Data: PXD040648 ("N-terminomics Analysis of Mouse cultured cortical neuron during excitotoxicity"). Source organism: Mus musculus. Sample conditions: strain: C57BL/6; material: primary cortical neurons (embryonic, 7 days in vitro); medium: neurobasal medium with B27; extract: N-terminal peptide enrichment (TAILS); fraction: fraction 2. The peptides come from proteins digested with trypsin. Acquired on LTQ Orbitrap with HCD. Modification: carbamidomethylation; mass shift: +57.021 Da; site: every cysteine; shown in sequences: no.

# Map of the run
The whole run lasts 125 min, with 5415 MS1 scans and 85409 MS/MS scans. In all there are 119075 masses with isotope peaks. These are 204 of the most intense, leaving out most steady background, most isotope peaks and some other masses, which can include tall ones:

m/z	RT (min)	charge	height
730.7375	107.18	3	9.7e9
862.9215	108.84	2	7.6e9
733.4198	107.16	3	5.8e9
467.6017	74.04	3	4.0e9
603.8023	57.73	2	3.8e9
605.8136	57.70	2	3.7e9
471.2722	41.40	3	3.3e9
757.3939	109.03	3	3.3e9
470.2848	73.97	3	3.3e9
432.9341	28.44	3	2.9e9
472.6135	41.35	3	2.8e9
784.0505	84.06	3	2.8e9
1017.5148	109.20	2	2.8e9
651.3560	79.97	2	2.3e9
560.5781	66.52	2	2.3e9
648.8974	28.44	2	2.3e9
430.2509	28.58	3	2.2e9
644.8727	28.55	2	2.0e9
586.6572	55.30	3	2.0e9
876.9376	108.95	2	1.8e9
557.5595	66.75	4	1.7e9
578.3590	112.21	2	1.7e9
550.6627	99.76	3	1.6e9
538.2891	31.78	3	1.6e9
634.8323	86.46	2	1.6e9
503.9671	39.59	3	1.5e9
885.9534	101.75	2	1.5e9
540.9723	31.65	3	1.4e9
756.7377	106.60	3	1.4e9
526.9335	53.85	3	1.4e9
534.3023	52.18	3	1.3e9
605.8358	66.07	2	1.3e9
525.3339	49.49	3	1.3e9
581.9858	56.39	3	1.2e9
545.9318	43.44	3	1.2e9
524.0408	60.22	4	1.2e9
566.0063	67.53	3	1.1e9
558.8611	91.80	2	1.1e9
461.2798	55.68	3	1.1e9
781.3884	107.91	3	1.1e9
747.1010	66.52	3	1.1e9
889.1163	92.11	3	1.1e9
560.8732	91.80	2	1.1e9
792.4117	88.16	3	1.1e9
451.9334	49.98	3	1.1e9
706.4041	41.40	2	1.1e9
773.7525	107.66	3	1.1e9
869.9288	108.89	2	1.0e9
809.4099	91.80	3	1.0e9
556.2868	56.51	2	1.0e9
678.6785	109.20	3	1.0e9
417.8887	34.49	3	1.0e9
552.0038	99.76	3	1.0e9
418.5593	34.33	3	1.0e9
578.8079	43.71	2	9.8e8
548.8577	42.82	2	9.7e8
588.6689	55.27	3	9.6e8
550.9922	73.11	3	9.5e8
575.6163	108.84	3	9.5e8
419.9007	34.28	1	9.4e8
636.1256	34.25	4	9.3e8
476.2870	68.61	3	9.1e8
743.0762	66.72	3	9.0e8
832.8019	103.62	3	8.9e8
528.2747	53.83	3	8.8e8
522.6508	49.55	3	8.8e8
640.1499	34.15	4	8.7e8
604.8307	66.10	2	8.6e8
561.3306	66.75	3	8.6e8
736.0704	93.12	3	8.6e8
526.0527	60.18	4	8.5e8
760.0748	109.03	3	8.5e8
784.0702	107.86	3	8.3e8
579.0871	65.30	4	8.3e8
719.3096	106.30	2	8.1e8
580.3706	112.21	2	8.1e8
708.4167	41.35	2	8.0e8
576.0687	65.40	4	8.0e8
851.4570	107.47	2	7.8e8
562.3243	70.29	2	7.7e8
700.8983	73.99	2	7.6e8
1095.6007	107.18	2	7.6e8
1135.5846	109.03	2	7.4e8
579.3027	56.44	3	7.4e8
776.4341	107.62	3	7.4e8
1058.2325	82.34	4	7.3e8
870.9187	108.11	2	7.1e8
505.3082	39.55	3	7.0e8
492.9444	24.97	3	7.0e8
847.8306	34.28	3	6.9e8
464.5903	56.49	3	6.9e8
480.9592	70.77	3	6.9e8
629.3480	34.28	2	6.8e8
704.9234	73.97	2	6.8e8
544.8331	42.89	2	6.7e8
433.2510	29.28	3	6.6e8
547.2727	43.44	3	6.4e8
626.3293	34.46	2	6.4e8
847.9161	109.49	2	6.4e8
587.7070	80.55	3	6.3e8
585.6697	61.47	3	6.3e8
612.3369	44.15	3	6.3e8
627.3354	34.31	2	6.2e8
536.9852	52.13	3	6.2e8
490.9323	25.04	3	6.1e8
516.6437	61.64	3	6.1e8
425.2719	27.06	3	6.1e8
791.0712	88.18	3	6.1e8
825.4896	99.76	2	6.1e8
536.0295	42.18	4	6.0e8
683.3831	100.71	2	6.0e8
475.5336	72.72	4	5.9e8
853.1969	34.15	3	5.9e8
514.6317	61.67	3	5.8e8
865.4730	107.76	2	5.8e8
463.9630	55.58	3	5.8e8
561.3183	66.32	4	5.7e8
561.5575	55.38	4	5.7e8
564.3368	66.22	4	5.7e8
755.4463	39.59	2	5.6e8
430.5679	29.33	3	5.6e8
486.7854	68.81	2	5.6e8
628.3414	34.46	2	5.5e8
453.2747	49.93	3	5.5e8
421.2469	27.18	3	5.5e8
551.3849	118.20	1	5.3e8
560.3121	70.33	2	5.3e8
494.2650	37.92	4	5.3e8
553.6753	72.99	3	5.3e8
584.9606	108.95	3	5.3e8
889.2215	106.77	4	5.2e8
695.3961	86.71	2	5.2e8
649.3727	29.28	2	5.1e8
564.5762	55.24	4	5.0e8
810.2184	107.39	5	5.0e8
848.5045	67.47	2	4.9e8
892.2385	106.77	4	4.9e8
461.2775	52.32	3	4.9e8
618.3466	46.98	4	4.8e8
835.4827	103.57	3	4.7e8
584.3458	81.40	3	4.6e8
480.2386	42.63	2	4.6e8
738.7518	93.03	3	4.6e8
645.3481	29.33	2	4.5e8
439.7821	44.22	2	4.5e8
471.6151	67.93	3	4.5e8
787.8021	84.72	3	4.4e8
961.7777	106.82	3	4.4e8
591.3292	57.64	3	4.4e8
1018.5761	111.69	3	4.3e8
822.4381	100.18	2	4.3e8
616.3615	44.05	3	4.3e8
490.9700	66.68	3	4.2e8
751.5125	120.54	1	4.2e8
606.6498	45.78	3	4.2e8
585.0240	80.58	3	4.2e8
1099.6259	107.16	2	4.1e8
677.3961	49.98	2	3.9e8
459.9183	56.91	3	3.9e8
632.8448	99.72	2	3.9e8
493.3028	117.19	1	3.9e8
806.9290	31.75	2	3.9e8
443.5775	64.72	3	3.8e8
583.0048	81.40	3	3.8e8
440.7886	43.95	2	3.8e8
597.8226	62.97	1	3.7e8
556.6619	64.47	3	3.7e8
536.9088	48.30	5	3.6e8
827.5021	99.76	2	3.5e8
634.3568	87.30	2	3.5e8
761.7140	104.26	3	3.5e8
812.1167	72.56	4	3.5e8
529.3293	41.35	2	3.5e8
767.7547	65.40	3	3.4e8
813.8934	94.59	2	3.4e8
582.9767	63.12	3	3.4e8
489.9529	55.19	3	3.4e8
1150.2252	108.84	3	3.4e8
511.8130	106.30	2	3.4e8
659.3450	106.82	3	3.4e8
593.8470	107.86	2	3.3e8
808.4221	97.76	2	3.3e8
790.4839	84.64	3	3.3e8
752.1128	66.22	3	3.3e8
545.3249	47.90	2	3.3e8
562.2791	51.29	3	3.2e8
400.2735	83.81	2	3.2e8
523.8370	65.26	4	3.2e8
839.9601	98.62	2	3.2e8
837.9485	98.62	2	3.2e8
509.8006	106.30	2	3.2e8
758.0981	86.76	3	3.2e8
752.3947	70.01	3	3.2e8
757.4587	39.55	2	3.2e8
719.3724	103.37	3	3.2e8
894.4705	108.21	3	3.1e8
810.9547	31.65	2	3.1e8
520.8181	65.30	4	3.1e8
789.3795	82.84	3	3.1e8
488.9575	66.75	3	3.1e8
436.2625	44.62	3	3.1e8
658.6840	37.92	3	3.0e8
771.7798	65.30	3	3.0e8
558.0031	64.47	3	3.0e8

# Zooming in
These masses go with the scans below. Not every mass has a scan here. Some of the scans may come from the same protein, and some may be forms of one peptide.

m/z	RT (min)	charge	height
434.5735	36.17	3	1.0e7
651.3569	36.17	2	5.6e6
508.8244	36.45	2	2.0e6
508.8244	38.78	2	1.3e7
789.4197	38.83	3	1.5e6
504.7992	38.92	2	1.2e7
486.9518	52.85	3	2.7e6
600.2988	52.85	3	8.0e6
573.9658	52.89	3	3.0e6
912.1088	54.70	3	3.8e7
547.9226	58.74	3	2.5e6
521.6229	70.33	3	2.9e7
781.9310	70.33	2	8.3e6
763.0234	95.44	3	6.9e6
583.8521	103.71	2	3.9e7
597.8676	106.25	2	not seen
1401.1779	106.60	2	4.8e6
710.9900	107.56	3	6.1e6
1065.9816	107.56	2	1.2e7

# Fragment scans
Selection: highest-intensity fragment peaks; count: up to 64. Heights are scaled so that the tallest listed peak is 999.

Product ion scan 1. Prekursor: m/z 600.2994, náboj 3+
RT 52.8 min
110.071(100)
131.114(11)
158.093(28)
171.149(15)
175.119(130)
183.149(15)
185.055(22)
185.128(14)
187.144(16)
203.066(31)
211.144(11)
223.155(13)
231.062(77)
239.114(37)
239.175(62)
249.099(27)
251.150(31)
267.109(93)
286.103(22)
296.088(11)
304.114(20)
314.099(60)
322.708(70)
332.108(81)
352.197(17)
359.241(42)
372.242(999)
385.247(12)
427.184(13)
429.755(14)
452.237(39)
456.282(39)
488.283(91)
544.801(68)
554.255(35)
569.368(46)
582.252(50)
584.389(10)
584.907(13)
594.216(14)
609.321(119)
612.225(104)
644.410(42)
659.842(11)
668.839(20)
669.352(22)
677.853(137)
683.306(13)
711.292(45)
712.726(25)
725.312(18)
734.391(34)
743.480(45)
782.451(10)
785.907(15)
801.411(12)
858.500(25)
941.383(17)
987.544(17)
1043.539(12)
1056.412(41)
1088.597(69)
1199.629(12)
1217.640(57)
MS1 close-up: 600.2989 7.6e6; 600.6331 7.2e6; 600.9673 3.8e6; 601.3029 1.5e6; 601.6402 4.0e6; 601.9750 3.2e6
Putative peptide: DDTLHETEDVK(+28.03)EAIR (0.90)
Source protein: Cytochrome b-c1 complex subunit 7 (Uqcrb, Q9D855)
Assignments: y1 at 175.119 | y3 at 359.241 | y4 at 488.283 | y5 at 644.410 | y5++ at 322.708 | y6 at 743.480 | y6++ at 372.242 | y7 at 858.500 | y7++ at 429.755 | y8 at 987.544 | y9 at 1088.597 | y9++ at 544.801 | y10 at 1217.640 | y10++ at 609.321 | y11++ at 677.853 | y12++ at 734.391 | b2 at 231.062 | b3 at 332.108 | b5 at 582.252 | b6 at 711.292 | b8 at 941.383 | b9 at 1056.412 | y1-NH3 at 158.093 | y10-H2O at 1199.629 | b3-H2O at 314.099 | b4-H2O at 427.184 | a2 at 203.066 | a3 at 304.114 | a5 at 554.255 | internal AI at 185.128 | internal LH-CO at 223.155 | internal HE-CO at 239.114 | internal HE-H2O at 249.099 | internal LH at 251.150 | internal HE at 267.109 | internal TLH at 352.197 | internal VK(+28.03)E at 385.247 | internal VK(+28.03)EA at 456.282 | immonium H at 110.071

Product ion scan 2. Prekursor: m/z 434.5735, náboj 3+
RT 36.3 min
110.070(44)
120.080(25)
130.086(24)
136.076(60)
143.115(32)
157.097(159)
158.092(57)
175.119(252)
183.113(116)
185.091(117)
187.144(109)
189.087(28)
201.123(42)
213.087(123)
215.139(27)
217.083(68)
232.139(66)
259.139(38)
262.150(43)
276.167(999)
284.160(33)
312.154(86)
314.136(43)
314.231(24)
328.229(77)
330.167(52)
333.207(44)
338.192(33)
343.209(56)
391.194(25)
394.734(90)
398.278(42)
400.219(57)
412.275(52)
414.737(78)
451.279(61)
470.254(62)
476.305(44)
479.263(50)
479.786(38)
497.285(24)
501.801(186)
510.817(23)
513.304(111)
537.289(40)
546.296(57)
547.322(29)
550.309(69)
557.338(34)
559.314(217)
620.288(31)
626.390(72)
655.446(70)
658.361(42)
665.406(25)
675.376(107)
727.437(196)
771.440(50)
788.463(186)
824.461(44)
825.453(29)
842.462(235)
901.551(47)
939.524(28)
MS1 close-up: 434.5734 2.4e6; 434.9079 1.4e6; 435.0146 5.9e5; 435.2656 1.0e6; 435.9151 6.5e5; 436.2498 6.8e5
Putative peptide: SPDTILQK(+28.03)DTR (0.90)
Source protein: Eukaryotic translation initiation factor 2 subunit 2 (Eif2s2, Q99L45)
Assignments: y1 at 175.119 | y2 at 276.167 | y3 at 391.194 | y4 at 547.322 | y5 at 675.376 | y5++ at 338.192 | y6 at 788.463 | y6++ at 394.734 | y7 at 901.551 | y7++ at 451.279 | y8++ at 501.801 | y9++ at 559.314 | b2 at 185.091 | y1-NH3 at 158.092 | y2-NH3 at 259.139 | y5-NH3 at 658.361 | y6-NH3 at 771.440 | y9-H2O++ at 550.309 | a2 at 157.097 | internal TI-CO at 187.144 | internal DT-CO at 189.087 | internal PD at 213.087 | internal TI at 215.139 | internal DT at 217.083 | internal DTI-H2O at 312.154 | internal PDT at 314.136 | internal DTI at 330.167 | internal LQK(+28.03) at 398.278 | internal QK(+28.03)D at 400.219 | internal LQK(+28.03)D at 513.304

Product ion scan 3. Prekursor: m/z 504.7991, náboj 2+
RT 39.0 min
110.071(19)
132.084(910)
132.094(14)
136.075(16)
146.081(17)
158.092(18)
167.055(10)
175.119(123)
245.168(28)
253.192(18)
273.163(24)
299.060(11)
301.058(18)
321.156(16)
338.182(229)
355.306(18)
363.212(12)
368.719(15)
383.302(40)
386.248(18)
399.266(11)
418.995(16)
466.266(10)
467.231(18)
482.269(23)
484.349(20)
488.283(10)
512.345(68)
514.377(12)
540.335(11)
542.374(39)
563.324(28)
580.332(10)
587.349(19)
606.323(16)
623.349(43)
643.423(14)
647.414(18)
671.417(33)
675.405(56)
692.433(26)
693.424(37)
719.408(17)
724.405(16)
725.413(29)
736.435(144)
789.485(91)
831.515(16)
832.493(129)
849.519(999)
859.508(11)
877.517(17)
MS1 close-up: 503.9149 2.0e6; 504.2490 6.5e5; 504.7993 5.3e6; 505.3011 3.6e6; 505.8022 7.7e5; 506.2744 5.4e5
Putative peptide: (+28.03)-MIIK(+28.03)EYR (0.45); else (+28.03)-MLLK(+28.03)EYR (0.45)
Source protein: Membrane-associated phosphatidylinositol transfer protein 2 (Pitpnm2, Q6ZPQ6) (or a close relative)
Assignments (first sequence): y1 at 175.119 | y2 at 338.182 | y4 at 623.349 | y5 at 736.435 | y5++ at 368.719 | y6 at 849.519 | b2 at 273.163 | b3 at 386.248 | b4 at 542.374 | b5 at 671.417 | y1-NH3 at 158.092 | y2-NH3 at 321.156 | y4-NH3 at 606.323 | y5-NH3 at 719.408 | y6-H2O at 831.515 | y6-NH3 at 832.493 | a1 at 132.084 | a2 at 245.168 | a4 at 514.377 | a5 at 643.423 | internal IIK(+28.03) at 383.302 | internal IIK(+28.03)E at 512.345 | immonium Y at 136.075

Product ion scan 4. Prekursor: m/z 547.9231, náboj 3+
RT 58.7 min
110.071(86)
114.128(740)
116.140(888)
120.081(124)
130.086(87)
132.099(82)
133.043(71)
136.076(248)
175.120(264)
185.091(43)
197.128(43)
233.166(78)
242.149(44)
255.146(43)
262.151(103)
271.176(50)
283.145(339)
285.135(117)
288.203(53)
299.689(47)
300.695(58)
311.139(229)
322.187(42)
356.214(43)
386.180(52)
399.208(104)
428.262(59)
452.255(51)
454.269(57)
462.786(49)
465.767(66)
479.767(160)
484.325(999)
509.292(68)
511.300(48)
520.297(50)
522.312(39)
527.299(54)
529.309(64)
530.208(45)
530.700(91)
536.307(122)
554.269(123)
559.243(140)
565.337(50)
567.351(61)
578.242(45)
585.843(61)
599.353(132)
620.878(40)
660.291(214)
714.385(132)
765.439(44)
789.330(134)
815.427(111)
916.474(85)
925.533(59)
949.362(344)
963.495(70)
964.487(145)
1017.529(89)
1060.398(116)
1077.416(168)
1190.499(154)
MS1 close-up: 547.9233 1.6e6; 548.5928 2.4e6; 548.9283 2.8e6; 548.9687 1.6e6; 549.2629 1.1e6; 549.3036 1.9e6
Putative peptide: (+28.03)-LYFLQCETCHSR (0.90)
Source protein: Eukaryotic translation initiation factor 2 subunit 2 (Eif2s2, Q99L45)
Assignments: y1 at 175.120 | y2 at 262.151 | y3 at 399.208 | y4 at 559.243 | y5 at 660.291 | y6 at 789.330 | y7 at 949.362 | y8 at 1077.416 | y9 at 1190.499 | b3 at 452.255 | b4 at 565.337 | y8-NH3 at 1060.398 | y8-H2O++ at 530.208 | y8-NH3++ at 530.700 | a1 at 114.128 | immonium H at 110.071 | immonium F at 120.081 | immonium C(cam) at 133.043 | immonium Y at 136.076

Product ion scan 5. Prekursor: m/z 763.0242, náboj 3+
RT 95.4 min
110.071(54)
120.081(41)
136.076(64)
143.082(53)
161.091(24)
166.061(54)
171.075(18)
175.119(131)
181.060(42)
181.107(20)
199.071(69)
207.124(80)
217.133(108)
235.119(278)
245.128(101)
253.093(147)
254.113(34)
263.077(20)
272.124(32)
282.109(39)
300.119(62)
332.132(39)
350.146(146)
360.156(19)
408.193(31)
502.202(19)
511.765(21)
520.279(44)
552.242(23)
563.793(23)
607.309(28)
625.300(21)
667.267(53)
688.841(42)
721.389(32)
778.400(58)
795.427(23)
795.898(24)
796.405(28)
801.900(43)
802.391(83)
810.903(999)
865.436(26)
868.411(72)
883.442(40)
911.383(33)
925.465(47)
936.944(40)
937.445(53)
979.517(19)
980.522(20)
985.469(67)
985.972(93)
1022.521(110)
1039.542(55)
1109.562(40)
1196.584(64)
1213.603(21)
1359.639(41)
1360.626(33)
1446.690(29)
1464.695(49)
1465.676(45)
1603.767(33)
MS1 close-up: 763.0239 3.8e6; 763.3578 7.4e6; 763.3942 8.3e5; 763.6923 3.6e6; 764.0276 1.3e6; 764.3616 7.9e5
Putative peptide: (+42.01)-SSTPHDPFYSSPFGPFYRR (0.99)
Source protein: LIM domain-binding protein 2 (Ldb2, O55203)
Assignments: y1 at 175.119 | y6 at 795.427 | y8 at 1039.542 | y8++ at 520.279 | y9++ at 563.793 | y10 at 1213.603 | y10++ at 607.309 | y11++ at 688.841 | y13++ at 810.903 | y14++ at 868.411 | y15++ at 936.944 | y16++ at 985.469 | b5 at 552.242 | b6 at 667.267 | b8 at 911.383 | y6-NH3 at 778.400 | y7-NH3 at 925.465 | y8-NH3 at 1022.521 | y8-NH3++ at 511.765 | y9-NH3 at 1109.562 | y10-NH3 at 1196.584 | y11-NH3 at 1359.639 | y13-NH3 at 1603.767 | y13-H2O++ at 801.900 | y13-NH3++ at 802.391 | b2-H2O at 199.071 | b3-H2O at 300.119 | internal PH-CO at 207.124 | internal PF-CO at 217.133 | internal PH at 235.119 | internal PF at 245.128 | internal HD at 253.093 | internal SSP-H2O at 254.113 | internal SSP at 272.124 | internal PHD at 350.146 | internal DPF at 360.156 | internal PFY at 408.193 | immonium H at 110.071 | immonium F at 120.081 | immonium Y at 136.076 | y15++ iso1 at 937.445 | y16++ iso1 at 985.972

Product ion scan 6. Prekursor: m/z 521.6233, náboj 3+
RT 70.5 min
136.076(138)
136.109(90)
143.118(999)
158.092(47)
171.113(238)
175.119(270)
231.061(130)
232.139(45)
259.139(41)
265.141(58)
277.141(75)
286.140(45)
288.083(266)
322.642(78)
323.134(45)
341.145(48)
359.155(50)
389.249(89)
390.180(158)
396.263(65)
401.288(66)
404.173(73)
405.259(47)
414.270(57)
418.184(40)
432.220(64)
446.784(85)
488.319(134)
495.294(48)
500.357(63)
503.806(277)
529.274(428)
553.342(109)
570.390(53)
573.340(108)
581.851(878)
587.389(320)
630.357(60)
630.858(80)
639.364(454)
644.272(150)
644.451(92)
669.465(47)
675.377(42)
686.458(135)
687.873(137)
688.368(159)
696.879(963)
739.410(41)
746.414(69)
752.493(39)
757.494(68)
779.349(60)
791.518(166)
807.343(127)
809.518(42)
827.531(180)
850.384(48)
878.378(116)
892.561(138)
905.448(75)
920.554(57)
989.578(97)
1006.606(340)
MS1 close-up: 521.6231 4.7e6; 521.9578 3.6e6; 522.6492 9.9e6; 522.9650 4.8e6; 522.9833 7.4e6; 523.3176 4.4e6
Putative peptide: AVDDGVNTFK(+28.03)VLTR (0.90)
Source protein: T-complex protein 1 subunit theta (Cct8, P42932)
Assignments: y1 at 175.119 | y3 at 389.249 | y4 at 488.319 | y5 at 644.451 | y6 at 791.518 | y6++ at 396.263 | y7 at 892.561 | y7++ at 446.784 | y8 at 1006.606 | y8++ at 503.806 | y9++ at 553.342 | y10++ at 581.851 | y11++ at 639.364 | y12++ at 696.879 | y13++ at 746.414 | b2 at 171.113 | b3 at 286.140 | y1-NH3 at 158.092 | y2-NH3 at 259.139 | y8-NH3 at 989.578 | y8-NH3++ at 495.294 | y10-NH3++ at 573.340 | y11-H2O++ at 630.357 | y12-H2O++ at 687.873 | y12-NH3++ at 688.368 | b10-H2O++ at 529.274 | a2 at 143.118 | internal DD at 231.061 | internal DDG at 288.083 | y11-H2O++ iso1 at 630.858

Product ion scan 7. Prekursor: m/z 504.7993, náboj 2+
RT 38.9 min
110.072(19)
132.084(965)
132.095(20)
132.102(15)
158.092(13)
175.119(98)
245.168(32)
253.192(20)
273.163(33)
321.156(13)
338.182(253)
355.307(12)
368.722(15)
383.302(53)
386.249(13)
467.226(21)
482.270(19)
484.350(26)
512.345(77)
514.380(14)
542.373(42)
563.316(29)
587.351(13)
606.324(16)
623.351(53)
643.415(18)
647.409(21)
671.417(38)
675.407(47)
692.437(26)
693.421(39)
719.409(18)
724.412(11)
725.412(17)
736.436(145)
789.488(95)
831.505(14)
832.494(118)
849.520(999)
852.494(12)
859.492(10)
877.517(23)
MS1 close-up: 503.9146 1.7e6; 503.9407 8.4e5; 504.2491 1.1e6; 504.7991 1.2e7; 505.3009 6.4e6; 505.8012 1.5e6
Putative peptide: (+28.03)-MIIK(+28.03)EYR (0.45); else (+28.03)-MLLK(+28.03)EYR (0.45)
Source protein: Membrane-associated phosphatidylinositol transfer protein 2 (Pitpnm2, Q6ZPQ6) (or a close relative)
Assignments (first sequence): y1 at 175.119 | y2 at 338.182 | y3 at 467.226 | y4 at 623.351 | y5 at 736.436 | y5++ at 368.722 | y6 at 849.520 | b2 at 273.163 | b3 at 386.249 | b4 at 542.373 | b5 at 671.417 | y1-NH3 at 158.092 | y2-NH3 at 321.156 | y4-NH3 at 606.324 | y5-NH3 at 719.409 | y6-H2O at 831.505 | y6-NH3 at 832.494 | a1 at 132.084 | a2 at 245.168 | a4 at 514.380 | internal IIK(+28.03) at 383.302 | internal IIK(+28.03)E at 512.345

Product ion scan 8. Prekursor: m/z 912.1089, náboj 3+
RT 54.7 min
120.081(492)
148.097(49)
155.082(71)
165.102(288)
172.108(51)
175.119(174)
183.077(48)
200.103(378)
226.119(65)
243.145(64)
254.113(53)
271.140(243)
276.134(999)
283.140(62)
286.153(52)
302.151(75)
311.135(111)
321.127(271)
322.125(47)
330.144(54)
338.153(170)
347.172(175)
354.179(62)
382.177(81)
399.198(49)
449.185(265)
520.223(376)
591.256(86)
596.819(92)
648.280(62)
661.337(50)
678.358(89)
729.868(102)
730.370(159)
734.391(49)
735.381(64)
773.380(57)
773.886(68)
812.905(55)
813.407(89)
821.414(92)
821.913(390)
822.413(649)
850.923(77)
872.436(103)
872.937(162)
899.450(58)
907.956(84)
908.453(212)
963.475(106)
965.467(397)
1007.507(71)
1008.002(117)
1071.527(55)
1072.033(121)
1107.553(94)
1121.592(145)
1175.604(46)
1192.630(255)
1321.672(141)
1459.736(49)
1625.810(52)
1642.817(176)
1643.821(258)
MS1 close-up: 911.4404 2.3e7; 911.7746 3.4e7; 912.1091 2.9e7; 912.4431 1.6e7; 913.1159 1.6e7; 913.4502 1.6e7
Putative peptide: (+28.03)-M(+15.99)FQAAGAAQATPSHEAK(+28.03)GSSGSSTVQR (0.90)
Source protein: LIM domain-containing protein 2 (Limd2, Q8BGB5)
Assignments: y1 at 175.119 | y8 at 821.414 | y9 at 908.453 | y10 at 965.467 | y11 at 1121.592 | y12 at 1192.630 | y12++ at 596.819 | y13 at 1321.672 | y13++ at 661.337 | y14++ at 729.868 | y15++ at 773.380 | y16 at 1642.817 | y16++ at 821.913 | y17++ at 872.436 | y18++ at 907.956 | y20++ at 1007.507 | y22++ at 1071.527 | y2-NH3 at 286.153 | y4-H2O++ at 243.145 | y12-NH3 at 1175.604 | y16-H2O++ at 812.905 | y18-NH3++ at 899.450 | y19-NH3++ at 963.475 | internal AAG at 200.103 | internal QAA at 271.140 | internal FQA at 347.172 | internal PSHEAK(+28.03) at 678.358 | immonium F at 120.081 | y14++ iso1 at 730.370 | y15++ iso1 at 773.886 | y16-H2O++ iso1 at 813.407 | y16++ iso1 at 822.413 | y17++ iso1 at 872.937 | y20++ iso1 at 1008.002 | y22++ iso1 at 1072.033 | y16 iso1 at 1643.821

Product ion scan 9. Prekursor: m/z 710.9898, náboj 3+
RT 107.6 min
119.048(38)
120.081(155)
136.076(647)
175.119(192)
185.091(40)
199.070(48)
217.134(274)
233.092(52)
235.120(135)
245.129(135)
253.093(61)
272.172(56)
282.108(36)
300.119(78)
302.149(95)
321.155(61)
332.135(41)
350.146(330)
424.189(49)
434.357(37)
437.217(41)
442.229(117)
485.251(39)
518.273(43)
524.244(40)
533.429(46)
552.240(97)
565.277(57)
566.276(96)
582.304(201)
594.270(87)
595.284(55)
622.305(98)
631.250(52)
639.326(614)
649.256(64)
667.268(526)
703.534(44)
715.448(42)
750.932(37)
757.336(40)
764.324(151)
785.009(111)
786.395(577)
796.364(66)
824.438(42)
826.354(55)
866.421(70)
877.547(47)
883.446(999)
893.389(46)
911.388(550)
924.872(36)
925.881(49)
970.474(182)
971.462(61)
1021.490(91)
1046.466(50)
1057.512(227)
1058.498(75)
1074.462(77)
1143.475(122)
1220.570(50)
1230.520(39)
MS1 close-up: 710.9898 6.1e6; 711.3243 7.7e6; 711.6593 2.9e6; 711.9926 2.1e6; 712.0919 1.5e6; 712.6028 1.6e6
Compared with scan 5, the neutral mass is about 156.10 Da lighter. The peaks in common include that scan's b5, b6, b8 and y1. Moved by the same mass, divided by the ion's charge: that scan's y6 to 639.326 (y5 here), y8 to 883.446 (y7 here), y8++ to 442.229 (y7++ here), y10 to 1057.512 (y9 here).
Putative peptide: (+42.01)-SSTPHDPFYSSPFGPFYR (0.99)
Source protein: LIM domain-binding protein 2 (Ldb2, O55203)
Assignments: y1 at 175.119 | y3 at 485.251 | y4 at 582.304 | y5 at 639.326 | y6 at 786.395 | y7 at 883.446 | y7++ at 442.229 | y8 at 970.474 | y9 at 1057.512 | y10 at 1220.570 | b5 at 552.240 | b6 at 667.268 | b7 at 764.324 | b8 at 911.388 | b9 at 1074.462 | y2-NH3 at 321.155 | y4-NH3 at 565.277 | y5-NH3 at 622.305 | y7-NH3 at 866.421 | b2-H2O at 199.070 | b3-H2O at 300.119 | b6-H2O at 649.256 | b8-H2O at 893.389 | b10-H2O at 1143.475 | b11-H2O at 1230.520 | a5 at 524.244 | a9 at 1046.466 | internal SP at 185.091 | internal PF-CO at 217.134 | internal PH at 235.120 | internal PF at 245.129 | internal HD at 253.093 | internal PFG at 302.149 | internal PHD at 350.146 | internal PHDPF at 594.270 | internal PHDPFY at 757.336 | immonium F at 120.081 | immonium Y at 136.076

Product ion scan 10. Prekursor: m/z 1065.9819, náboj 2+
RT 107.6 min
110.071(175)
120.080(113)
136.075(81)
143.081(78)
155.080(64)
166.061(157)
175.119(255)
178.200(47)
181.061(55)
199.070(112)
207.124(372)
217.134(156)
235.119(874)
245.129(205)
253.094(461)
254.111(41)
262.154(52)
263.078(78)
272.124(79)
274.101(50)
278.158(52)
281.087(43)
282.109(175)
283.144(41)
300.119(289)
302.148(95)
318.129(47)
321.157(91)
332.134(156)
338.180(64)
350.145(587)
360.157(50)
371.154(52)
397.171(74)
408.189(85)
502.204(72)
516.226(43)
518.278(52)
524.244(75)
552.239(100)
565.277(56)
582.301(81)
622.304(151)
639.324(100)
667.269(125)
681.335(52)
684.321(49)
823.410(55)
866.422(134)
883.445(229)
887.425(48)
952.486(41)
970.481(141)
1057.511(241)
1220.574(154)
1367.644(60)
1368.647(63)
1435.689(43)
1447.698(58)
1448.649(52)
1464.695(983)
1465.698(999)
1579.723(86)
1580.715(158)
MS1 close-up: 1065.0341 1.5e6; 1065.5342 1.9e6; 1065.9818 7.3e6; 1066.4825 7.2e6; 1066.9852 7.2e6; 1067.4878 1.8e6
Same neutral mass as scan 9, at another charge and at about the same time. Recurring here: scan 9's b6, y1, y4, y5, y7, y8, y9 and y10.
Putative peptide: (+42.01)-SSTPHDPFYSSPFGPFYR (0.99)
Source protein: LIM domain-binding protein 2 (Ldb2, O55203)
Assignments: y1 at 175.119 | y2 at 338.180 | y4 at 582.301 | y5 at 639.324 | y7 at 883.445 | y8 at 970.481 | y9 at 1057.511 | y10 at 1220.574 | y11 at 1367.644 | y11++ at 684.321 | y12 at 1464.695 | y13 at 1579.723 | b3 at 318.129 | b5 at 552.239 | b6 at 667.269 | y2-NH3 at 321.157 | y4-NH3 at 565.277 | y5-NH3 at 622.304 | y7-NH3 at 866.422 | b2-H2O at 199.070 | b3-H2O at 300.119 | b4-H2O at 397.171 | a5 at 524.244 | internal GP at 155.080 | internal PH-CO at 207.124 | internal PF-CO at 217.134 | internal PH at 235.119 | internal PF at 245.129 | internal HD at 253.094 | internal SSP-H2O at 254.111 | internal SSP at 272.124 | internal PFG at 302.148 | internal PHD at 350.145 | internal DPF at 360.157 | internal PFY at 408.189 | immonium H at 110.071 | immonium F at 120.080 | immonium Y at 136.075 | y11 iso1 at 1368.647 | y12 iso1 at 1465.698 | y13 iso1 at 1580.715

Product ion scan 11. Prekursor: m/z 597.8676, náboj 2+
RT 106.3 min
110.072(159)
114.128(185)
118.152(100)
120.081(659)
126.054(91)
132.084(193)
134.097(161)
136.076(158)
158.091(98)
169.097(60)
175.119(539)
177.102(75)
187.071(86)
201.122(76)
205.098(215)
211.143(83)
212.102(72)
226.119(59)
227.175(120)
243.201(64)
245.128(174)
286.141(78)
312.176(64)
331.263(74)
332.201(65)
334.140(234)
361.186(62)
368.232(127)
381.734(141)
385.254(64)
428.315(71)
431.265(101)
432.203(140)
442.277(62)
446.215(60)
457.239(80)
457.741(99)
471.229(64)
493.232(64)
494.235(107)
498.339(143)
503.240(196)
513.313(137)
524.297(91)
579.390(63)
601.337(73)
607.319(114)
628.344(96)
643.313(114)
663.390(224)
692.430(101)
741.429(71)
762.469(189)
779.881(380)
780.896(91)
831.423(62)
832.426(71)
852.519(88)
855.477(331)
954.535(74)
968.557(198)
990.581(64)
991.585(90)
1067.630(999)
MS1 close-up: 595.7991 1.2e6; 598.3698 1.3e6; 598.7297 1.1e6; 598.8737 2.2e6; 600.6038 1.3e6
Putative peptide: (+28.03)-VVLPMELPIR (0.90)
Source protein: Cytochrome c oxidase subunit 2 (Mtco2, P00405)
Assignments: y1 at 175.119 | y3 at 385.254 | y4 at 498.339 | y7 at 855.477 | y8 at 968.557 | y9 at 1067.630 | b2 at 227.175 | y1-NH3 at 158.091 | y3-NH3 at 368.232 | internal LPME at 471.229

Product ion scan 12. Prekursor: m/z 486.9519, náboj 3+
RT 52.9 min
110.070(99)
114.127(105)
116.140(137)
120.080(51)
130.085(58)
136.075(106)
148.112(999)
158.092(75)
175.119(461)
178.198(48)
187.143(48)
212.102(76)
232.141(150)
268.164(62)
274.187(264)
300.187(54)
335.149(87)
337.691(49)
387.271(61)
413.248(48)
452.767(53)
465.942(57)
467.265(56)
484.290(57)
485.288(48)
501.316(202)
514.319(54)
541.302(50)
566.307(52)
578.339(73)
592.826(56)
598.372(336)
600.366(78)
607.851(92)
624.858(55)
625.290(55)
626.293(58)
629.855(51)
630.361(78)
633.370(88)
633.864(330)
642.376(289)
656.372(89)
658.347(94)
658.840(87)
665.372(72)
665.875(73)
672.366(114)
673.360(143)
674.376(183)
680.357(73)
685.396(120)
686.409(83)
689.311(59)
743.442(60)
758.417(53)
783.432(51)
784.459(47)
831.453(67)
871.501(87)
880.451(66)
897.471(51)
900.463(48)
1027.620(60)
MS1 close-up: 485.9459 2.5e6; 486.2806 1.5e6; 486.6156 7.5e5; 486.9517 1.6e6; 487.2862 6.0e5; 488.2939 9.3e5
Putative peptide: (+28.03)-FQQK(+28.03)QIENVLR (0.90)
Source protein: Eukaryotic translation initiation factor 2 subunit 2 (Eif2s2, Q99L45)
Assignments: y1 at 175.119 | y3 at 387.271 | y4 at 501.316 | y5 at 630.361 | y6 at 743.442 | y7 at 871.501 | y8 at 1027.620 | y8++ at 514.319 | y9++ at 578.339 | y10++ at 642.376 | y1-NH3 at 158.092 | y4-NH3 at 484.290 | y10-H2O++ at 633.370 | b10-H2O++ at 633.864 | a1 at 148.112 | internal QQK(+28.03) at 413.248 | immonium F at 120.080

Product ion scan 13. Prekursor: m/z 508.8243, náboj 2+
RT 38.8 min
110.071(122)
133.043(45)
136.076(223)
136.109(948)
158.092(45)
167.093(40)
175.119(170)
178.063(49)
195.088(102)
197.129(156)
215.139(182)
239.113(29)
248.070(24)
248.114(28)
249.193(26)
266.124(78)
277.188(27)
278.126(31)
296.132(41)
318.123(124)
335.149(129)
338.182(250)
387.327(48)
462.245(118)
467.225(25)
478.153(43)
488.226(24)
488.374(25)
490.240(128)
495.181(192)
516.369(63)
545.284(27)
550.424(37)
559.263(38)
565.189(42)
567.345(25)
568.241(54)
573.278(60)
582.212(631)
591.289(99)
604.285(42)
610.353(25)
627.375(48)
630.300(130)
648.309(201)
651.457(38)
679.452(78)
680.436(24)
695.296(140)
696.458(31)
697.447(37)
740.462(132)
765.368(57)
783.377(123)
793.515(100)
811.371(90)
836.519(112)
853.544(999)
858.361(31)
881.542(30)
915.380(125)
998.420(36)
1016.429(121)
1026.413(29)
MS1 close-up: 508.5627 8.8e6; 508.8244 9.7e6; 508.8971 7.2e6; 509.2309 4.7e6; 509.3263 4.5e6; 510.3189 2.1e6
Putative peptide: (+32.06)-MIIK(+32.06)EYR (0.45); else (+32.06)-MLLK(+32.06)EYR (0.45)
Source protein: Membrane-associated phosphatidylinositol transfer protein 2 (Pitpnm2, Q6ZPQ6) (or a close relative)
Assignments (first sequence): y1 at 175.119 | y2 at 338.182 | y3 at 467.225 | y4 at 627.375 | y5 at 740.462 | y6 at 853.544 | b2 at 277.188 | b4 at 550.424 | y1-NH3 at 158.092 | y4-NH3 at 610.353 | y6-NH3 at 836.519 | a1 at 136.109 | a2 at 249.193 | internal IIK(+32.06) at 387.327 | internal IIK(+32.06)E at 516.369 | immonium Y at 136.076

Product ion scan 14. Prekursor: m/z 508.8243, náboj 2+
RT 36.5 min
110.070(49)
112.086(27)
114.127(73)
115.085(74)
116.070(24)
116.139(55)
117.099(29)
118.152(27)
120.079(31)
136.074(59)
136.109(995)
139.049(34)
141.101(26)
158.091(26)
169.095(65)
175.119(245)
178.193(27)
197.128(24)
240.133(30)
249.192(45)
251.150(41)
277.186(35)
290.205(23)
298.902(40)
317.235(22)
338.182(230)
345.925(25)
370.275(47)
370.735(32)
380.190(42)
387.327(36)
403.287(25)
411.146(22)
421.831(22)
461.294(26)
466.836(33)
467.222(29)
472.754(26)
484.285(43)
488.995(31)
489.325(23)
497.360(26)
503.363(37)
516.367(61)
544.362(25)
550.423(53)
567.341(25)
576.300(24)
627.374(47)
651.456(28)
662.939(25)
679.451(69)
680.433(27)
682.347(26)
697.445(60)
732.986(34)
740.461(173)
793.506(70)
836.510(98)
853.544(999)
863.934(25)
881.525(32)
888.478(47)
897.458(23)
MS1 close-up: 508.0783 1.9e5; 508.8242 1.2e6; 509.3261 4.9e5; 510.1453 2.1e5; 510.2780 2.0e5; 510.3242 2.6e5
Putative peptide: (+32.06)-MIIK(+32.06)EYR (0.45); else (+32.06)-MLLK(+32.06)EYR (0.45)
Source protein: Membrane-associated phosphatidylinositol transfer protein 2 (Pitpnm2, Q6ZPQ6) (or a close relative)
Assignments (first sequence): y1 at 175.119 | y2 at 338.182 | y3 at 467.222 | y4 at 627.374 | y5 at 740.461 | y5++ at 370.735 | y6 at 853.544 | b2 at 277.186 | b4 at 550.423 | y1-NH3 at 158.091 | y6-NH3 at 836.510 | a1 at 136.109 | a2 at 249.192 | internal IIK(+32.06) at 387.327 | internal IK(+32.06)E at 403.287 | internal IIK(+32.06)E at 516.367 | immonium R-NH3 at 112.086 | immonium Y at 136.074

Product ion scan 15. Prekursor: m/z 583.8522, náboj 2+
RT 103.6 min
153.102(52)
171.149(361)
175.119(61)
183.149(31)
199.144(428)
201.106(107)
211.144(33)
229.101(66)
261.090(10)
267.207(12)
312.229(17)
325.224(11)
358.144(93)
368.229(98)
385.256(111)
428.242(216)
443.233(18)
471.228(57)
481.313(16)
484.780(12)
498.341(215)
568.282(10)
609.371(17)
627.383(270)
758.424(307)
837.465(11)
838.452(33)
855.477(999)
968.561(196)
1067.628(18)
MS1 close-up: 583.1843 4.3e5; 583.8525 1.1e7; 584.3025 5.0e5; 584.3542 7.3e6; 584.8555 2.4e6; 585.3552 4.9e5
Against scan 11, the neutral mass is about 28.03 Da lighter. The peaks in common include that scan's y1, y3, y4, y7, y8 and y9. Shifted by that mass: that scan's b2 to 199.144.
Putative peptide: VVLPMELPIR (0.99)
Source protein: Cytochrome c oxidase subunit 2 (Mtco2, P00405)
Assignments: y1 at 175.119 | y3 at 385.256 | y4 at 498.341 | y5 at 627.383 | y6 at 758.424 | y7 at 855.477 | y7++ at 428.242 | y8 at 968.561 | y8++ at 484.780 | y9 at 1067.628 | b2 at 199.144 | b3 at 312.229 | y3-NH3 at 368.229 | y4-NH3 at 481.313 | y5-H2O at 609.371 | y7-H2O at 837.465 | y7-NH3 at 838.452 | a2 at 171.149 | internal LP-CO at 183.149 | internal PM-CO at 201.106 | internal LP at 211.144 | internal PM at 229.101 | internal ME at 261.090 | internal PME at 358.144 | internal LPME at 471.228 | internal PMELP at 568.282

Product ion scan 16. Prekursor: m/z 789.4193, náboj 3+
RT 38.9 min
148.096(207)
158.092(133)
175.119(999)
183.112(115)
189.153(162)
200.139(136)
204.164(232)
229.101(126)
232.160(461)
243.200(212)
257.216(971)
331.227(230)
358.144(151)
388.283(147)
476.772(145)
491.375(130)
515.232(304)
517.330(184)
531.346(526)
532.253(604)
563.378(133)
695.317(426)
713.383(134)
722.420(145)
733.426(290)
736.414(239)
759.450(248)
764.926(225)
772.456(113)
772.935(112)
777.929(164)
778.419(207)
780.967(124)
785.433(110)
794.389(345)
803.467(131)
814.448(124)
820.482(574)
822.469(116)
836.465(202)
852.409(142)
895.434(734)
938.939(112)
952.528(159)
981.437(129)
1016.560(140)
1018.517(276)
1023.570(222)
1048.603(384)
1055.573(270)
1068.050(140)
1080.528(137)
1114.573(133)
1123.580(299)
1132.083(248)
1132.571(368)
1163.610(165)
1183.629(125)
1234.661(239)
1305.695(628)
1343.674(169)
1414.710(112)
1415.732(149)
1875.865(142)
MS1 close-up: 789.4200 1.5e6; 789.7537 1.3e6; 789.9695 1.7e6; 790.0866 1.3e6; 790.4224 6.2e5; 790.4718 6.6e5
Putative peptide: (+32.06)-AQVK(+32.06)ETCAACQK(+32.06)TVYPMER (0.90)
Source protein: LIM domain-containing protein 2 (Limd2, Q8BGB5)
Assignments: y1 at 175.119 | y4 at 532.253 | y5 at 695.317 | y6 at 794.389 | y7 at 895.434 | y8 at 1055.573 | y10 at 1343.674 | y11 at 1414.710 | y15 at 1875.865 | y16++ at 1018.517 | y17++ at 1068.050 | y18++ at 1132.083 | b2 at 232.160 | b3 at 331.227 | b4 at 491.375 | b8 at 952.528 | b8++ at 476.772 | b9 at 1023.570 | b12++ at 736.414 | b14++ at 836.465 | y1-NH3 at 158.092 | y4-NH3 at 515.232 | y18-NH3++ at 1123.580 | b13-H2O++ at 777.929 | b13-NH3++ at 778.419 | a2 at 204.164 | precursor++ at 1183.629 | internal PM at 229.101 | internal PME at 358.144 | internal QVK(+32.06) at 388.283 | internal QVK(+32.06)E at 517.330

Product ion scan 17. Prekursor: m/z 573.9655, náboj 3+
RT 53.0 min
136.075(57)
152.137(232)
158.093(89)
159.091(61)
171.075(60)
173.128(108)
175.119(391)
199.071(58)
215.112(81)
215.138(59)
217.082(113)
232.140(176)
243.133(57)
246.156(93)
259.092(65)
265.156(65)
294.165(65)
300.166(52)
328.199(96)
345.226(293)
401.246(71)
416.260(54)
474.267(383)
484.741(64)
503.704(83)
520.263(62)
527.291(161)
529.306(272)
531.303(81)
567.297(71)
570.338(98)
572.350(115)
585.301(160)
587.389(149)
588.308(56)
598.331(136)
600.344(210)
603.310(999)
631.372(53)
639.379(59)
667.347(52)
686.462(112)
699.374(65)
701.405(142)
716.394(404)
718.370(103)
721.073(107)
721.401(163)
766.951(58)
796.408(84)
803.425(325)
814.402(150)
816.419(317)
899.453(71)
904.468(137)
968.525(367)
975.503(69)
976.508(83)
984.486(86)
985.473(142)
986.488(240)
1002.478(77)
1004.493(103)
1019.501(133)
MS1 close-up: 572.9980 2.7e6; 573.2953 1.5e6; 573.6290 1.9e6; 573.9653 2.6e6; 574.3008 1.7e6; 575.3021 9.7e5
Putative peptide: (+32.06)-AEDLERGTDATSAVPR (0.35)
Source protein: Long-chain-fatty-acid--CoA ligase ACSBG2 (Acsbg2, Q2XU92), if the peptide is right
Assignments: y1 at 175.119 | y5 at 529.306 | y5++ at 265.156 | y7 at 701.405 | y8 at 816.419 | b7 at 803.425 | b8 at 904.468 | b9 at 1019.501 | y1-NH3 at 158.093 | y9-H2O at 899.453 | b9-NH3 at 1002.478

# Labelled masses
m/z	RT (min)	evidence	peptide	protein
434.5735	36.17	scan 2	SPDTILQK(+28.03)DTR	Eif2s2
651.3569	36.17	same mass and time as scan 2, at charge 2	SPDTILQK(+28.03)DTR	Eif2s2
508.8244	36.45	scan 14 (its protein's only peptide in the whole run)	(+32.06)-MIIK(+32.06)EYR (I or L uncertain)	Pitpnm2 (or a close relative) (rests on one peptide)
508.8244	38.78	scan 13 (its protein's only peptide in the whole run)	(+32.06)-MIIK(+32.06)EYR (I or L uncertain)	Pitpnm2 (or a close relative) (rests on one peptide)
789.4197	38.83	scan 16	(+32.06)-AQVK(+32.06)ETCAACQK(+32.06)TVYPMER	Limd2
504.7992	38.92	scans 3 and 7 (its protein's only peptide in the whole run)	(+28.03)-MIIK(+28.03)EYR (I or L uncertain)	Pitpnm2 (or a close relative) (rests on one peptide)
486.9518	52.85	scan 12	(+28.03)-FQQK(+28.03)QIENVLR	Eif2s2
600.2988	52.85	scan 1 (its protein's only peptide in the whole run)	DDTLHETEDVK(+28.03)EAIR	Uqcrb (rests on one peptide)
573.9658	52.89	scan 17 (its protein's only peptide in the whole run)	(+32.06)-AEDLERGTDATSAVPR (only a guess)	Acsbg2, if the peptide is right (rests on one peptide)
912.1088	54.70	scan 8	(+28.03)-M(+15.99)FQAAGAAQATPSHEAK(+28.03)GSSGSSTVQR	Limd2
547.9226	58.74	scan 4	(+28.03)-LYFLQCETCHSR	Eif2s2
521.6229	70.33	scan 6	AVDDGVNTFK(+28.03)VLTR	Cct8
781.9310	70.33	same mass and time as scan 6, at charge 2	AVDDGVNTFK(+28.03)VLTR	Cct8
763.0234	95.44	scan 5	(+42.01)-SSTPHDPFYSSPFGPFYRR	Ldb2
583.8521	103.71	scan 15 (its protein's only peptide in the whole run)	VVLPMELPIR	Mtco2 (rests on one peptide)
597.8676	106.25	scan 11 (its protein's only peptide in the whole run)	(+28.03)-VVLPMELPIR	Mtco2 (rests on one peptide)
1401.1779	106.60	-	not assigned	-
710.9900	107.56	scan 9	(+42.01)-SSTPHDPFYSSPFGPFYR	Ldb2
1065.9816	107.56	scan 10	(+42.01)-SSTPHDPFYSSPFGPFYR	Ldb2

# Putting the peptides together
- Scans 2, 4 and 12: 3 peptides of Eukaryotic translation initiation factor 2 subunit 2 (Eif2s2, Q99L45). These scans cover residues 260-270 and 284-306 of its 331 residues.
- Scans 5, 9 and 10: 2 peptides of LIM domain-binding protein 2 (Ldb2, O55203). These scans cover residues 2-20 of its 373 residues.
- Scans 8 and 16: 2 peptides of LIM domain-containing protein 2 (Limd2, Q8BGB5). These scans cover residues 1-27 and 35-53 of its 128 residues.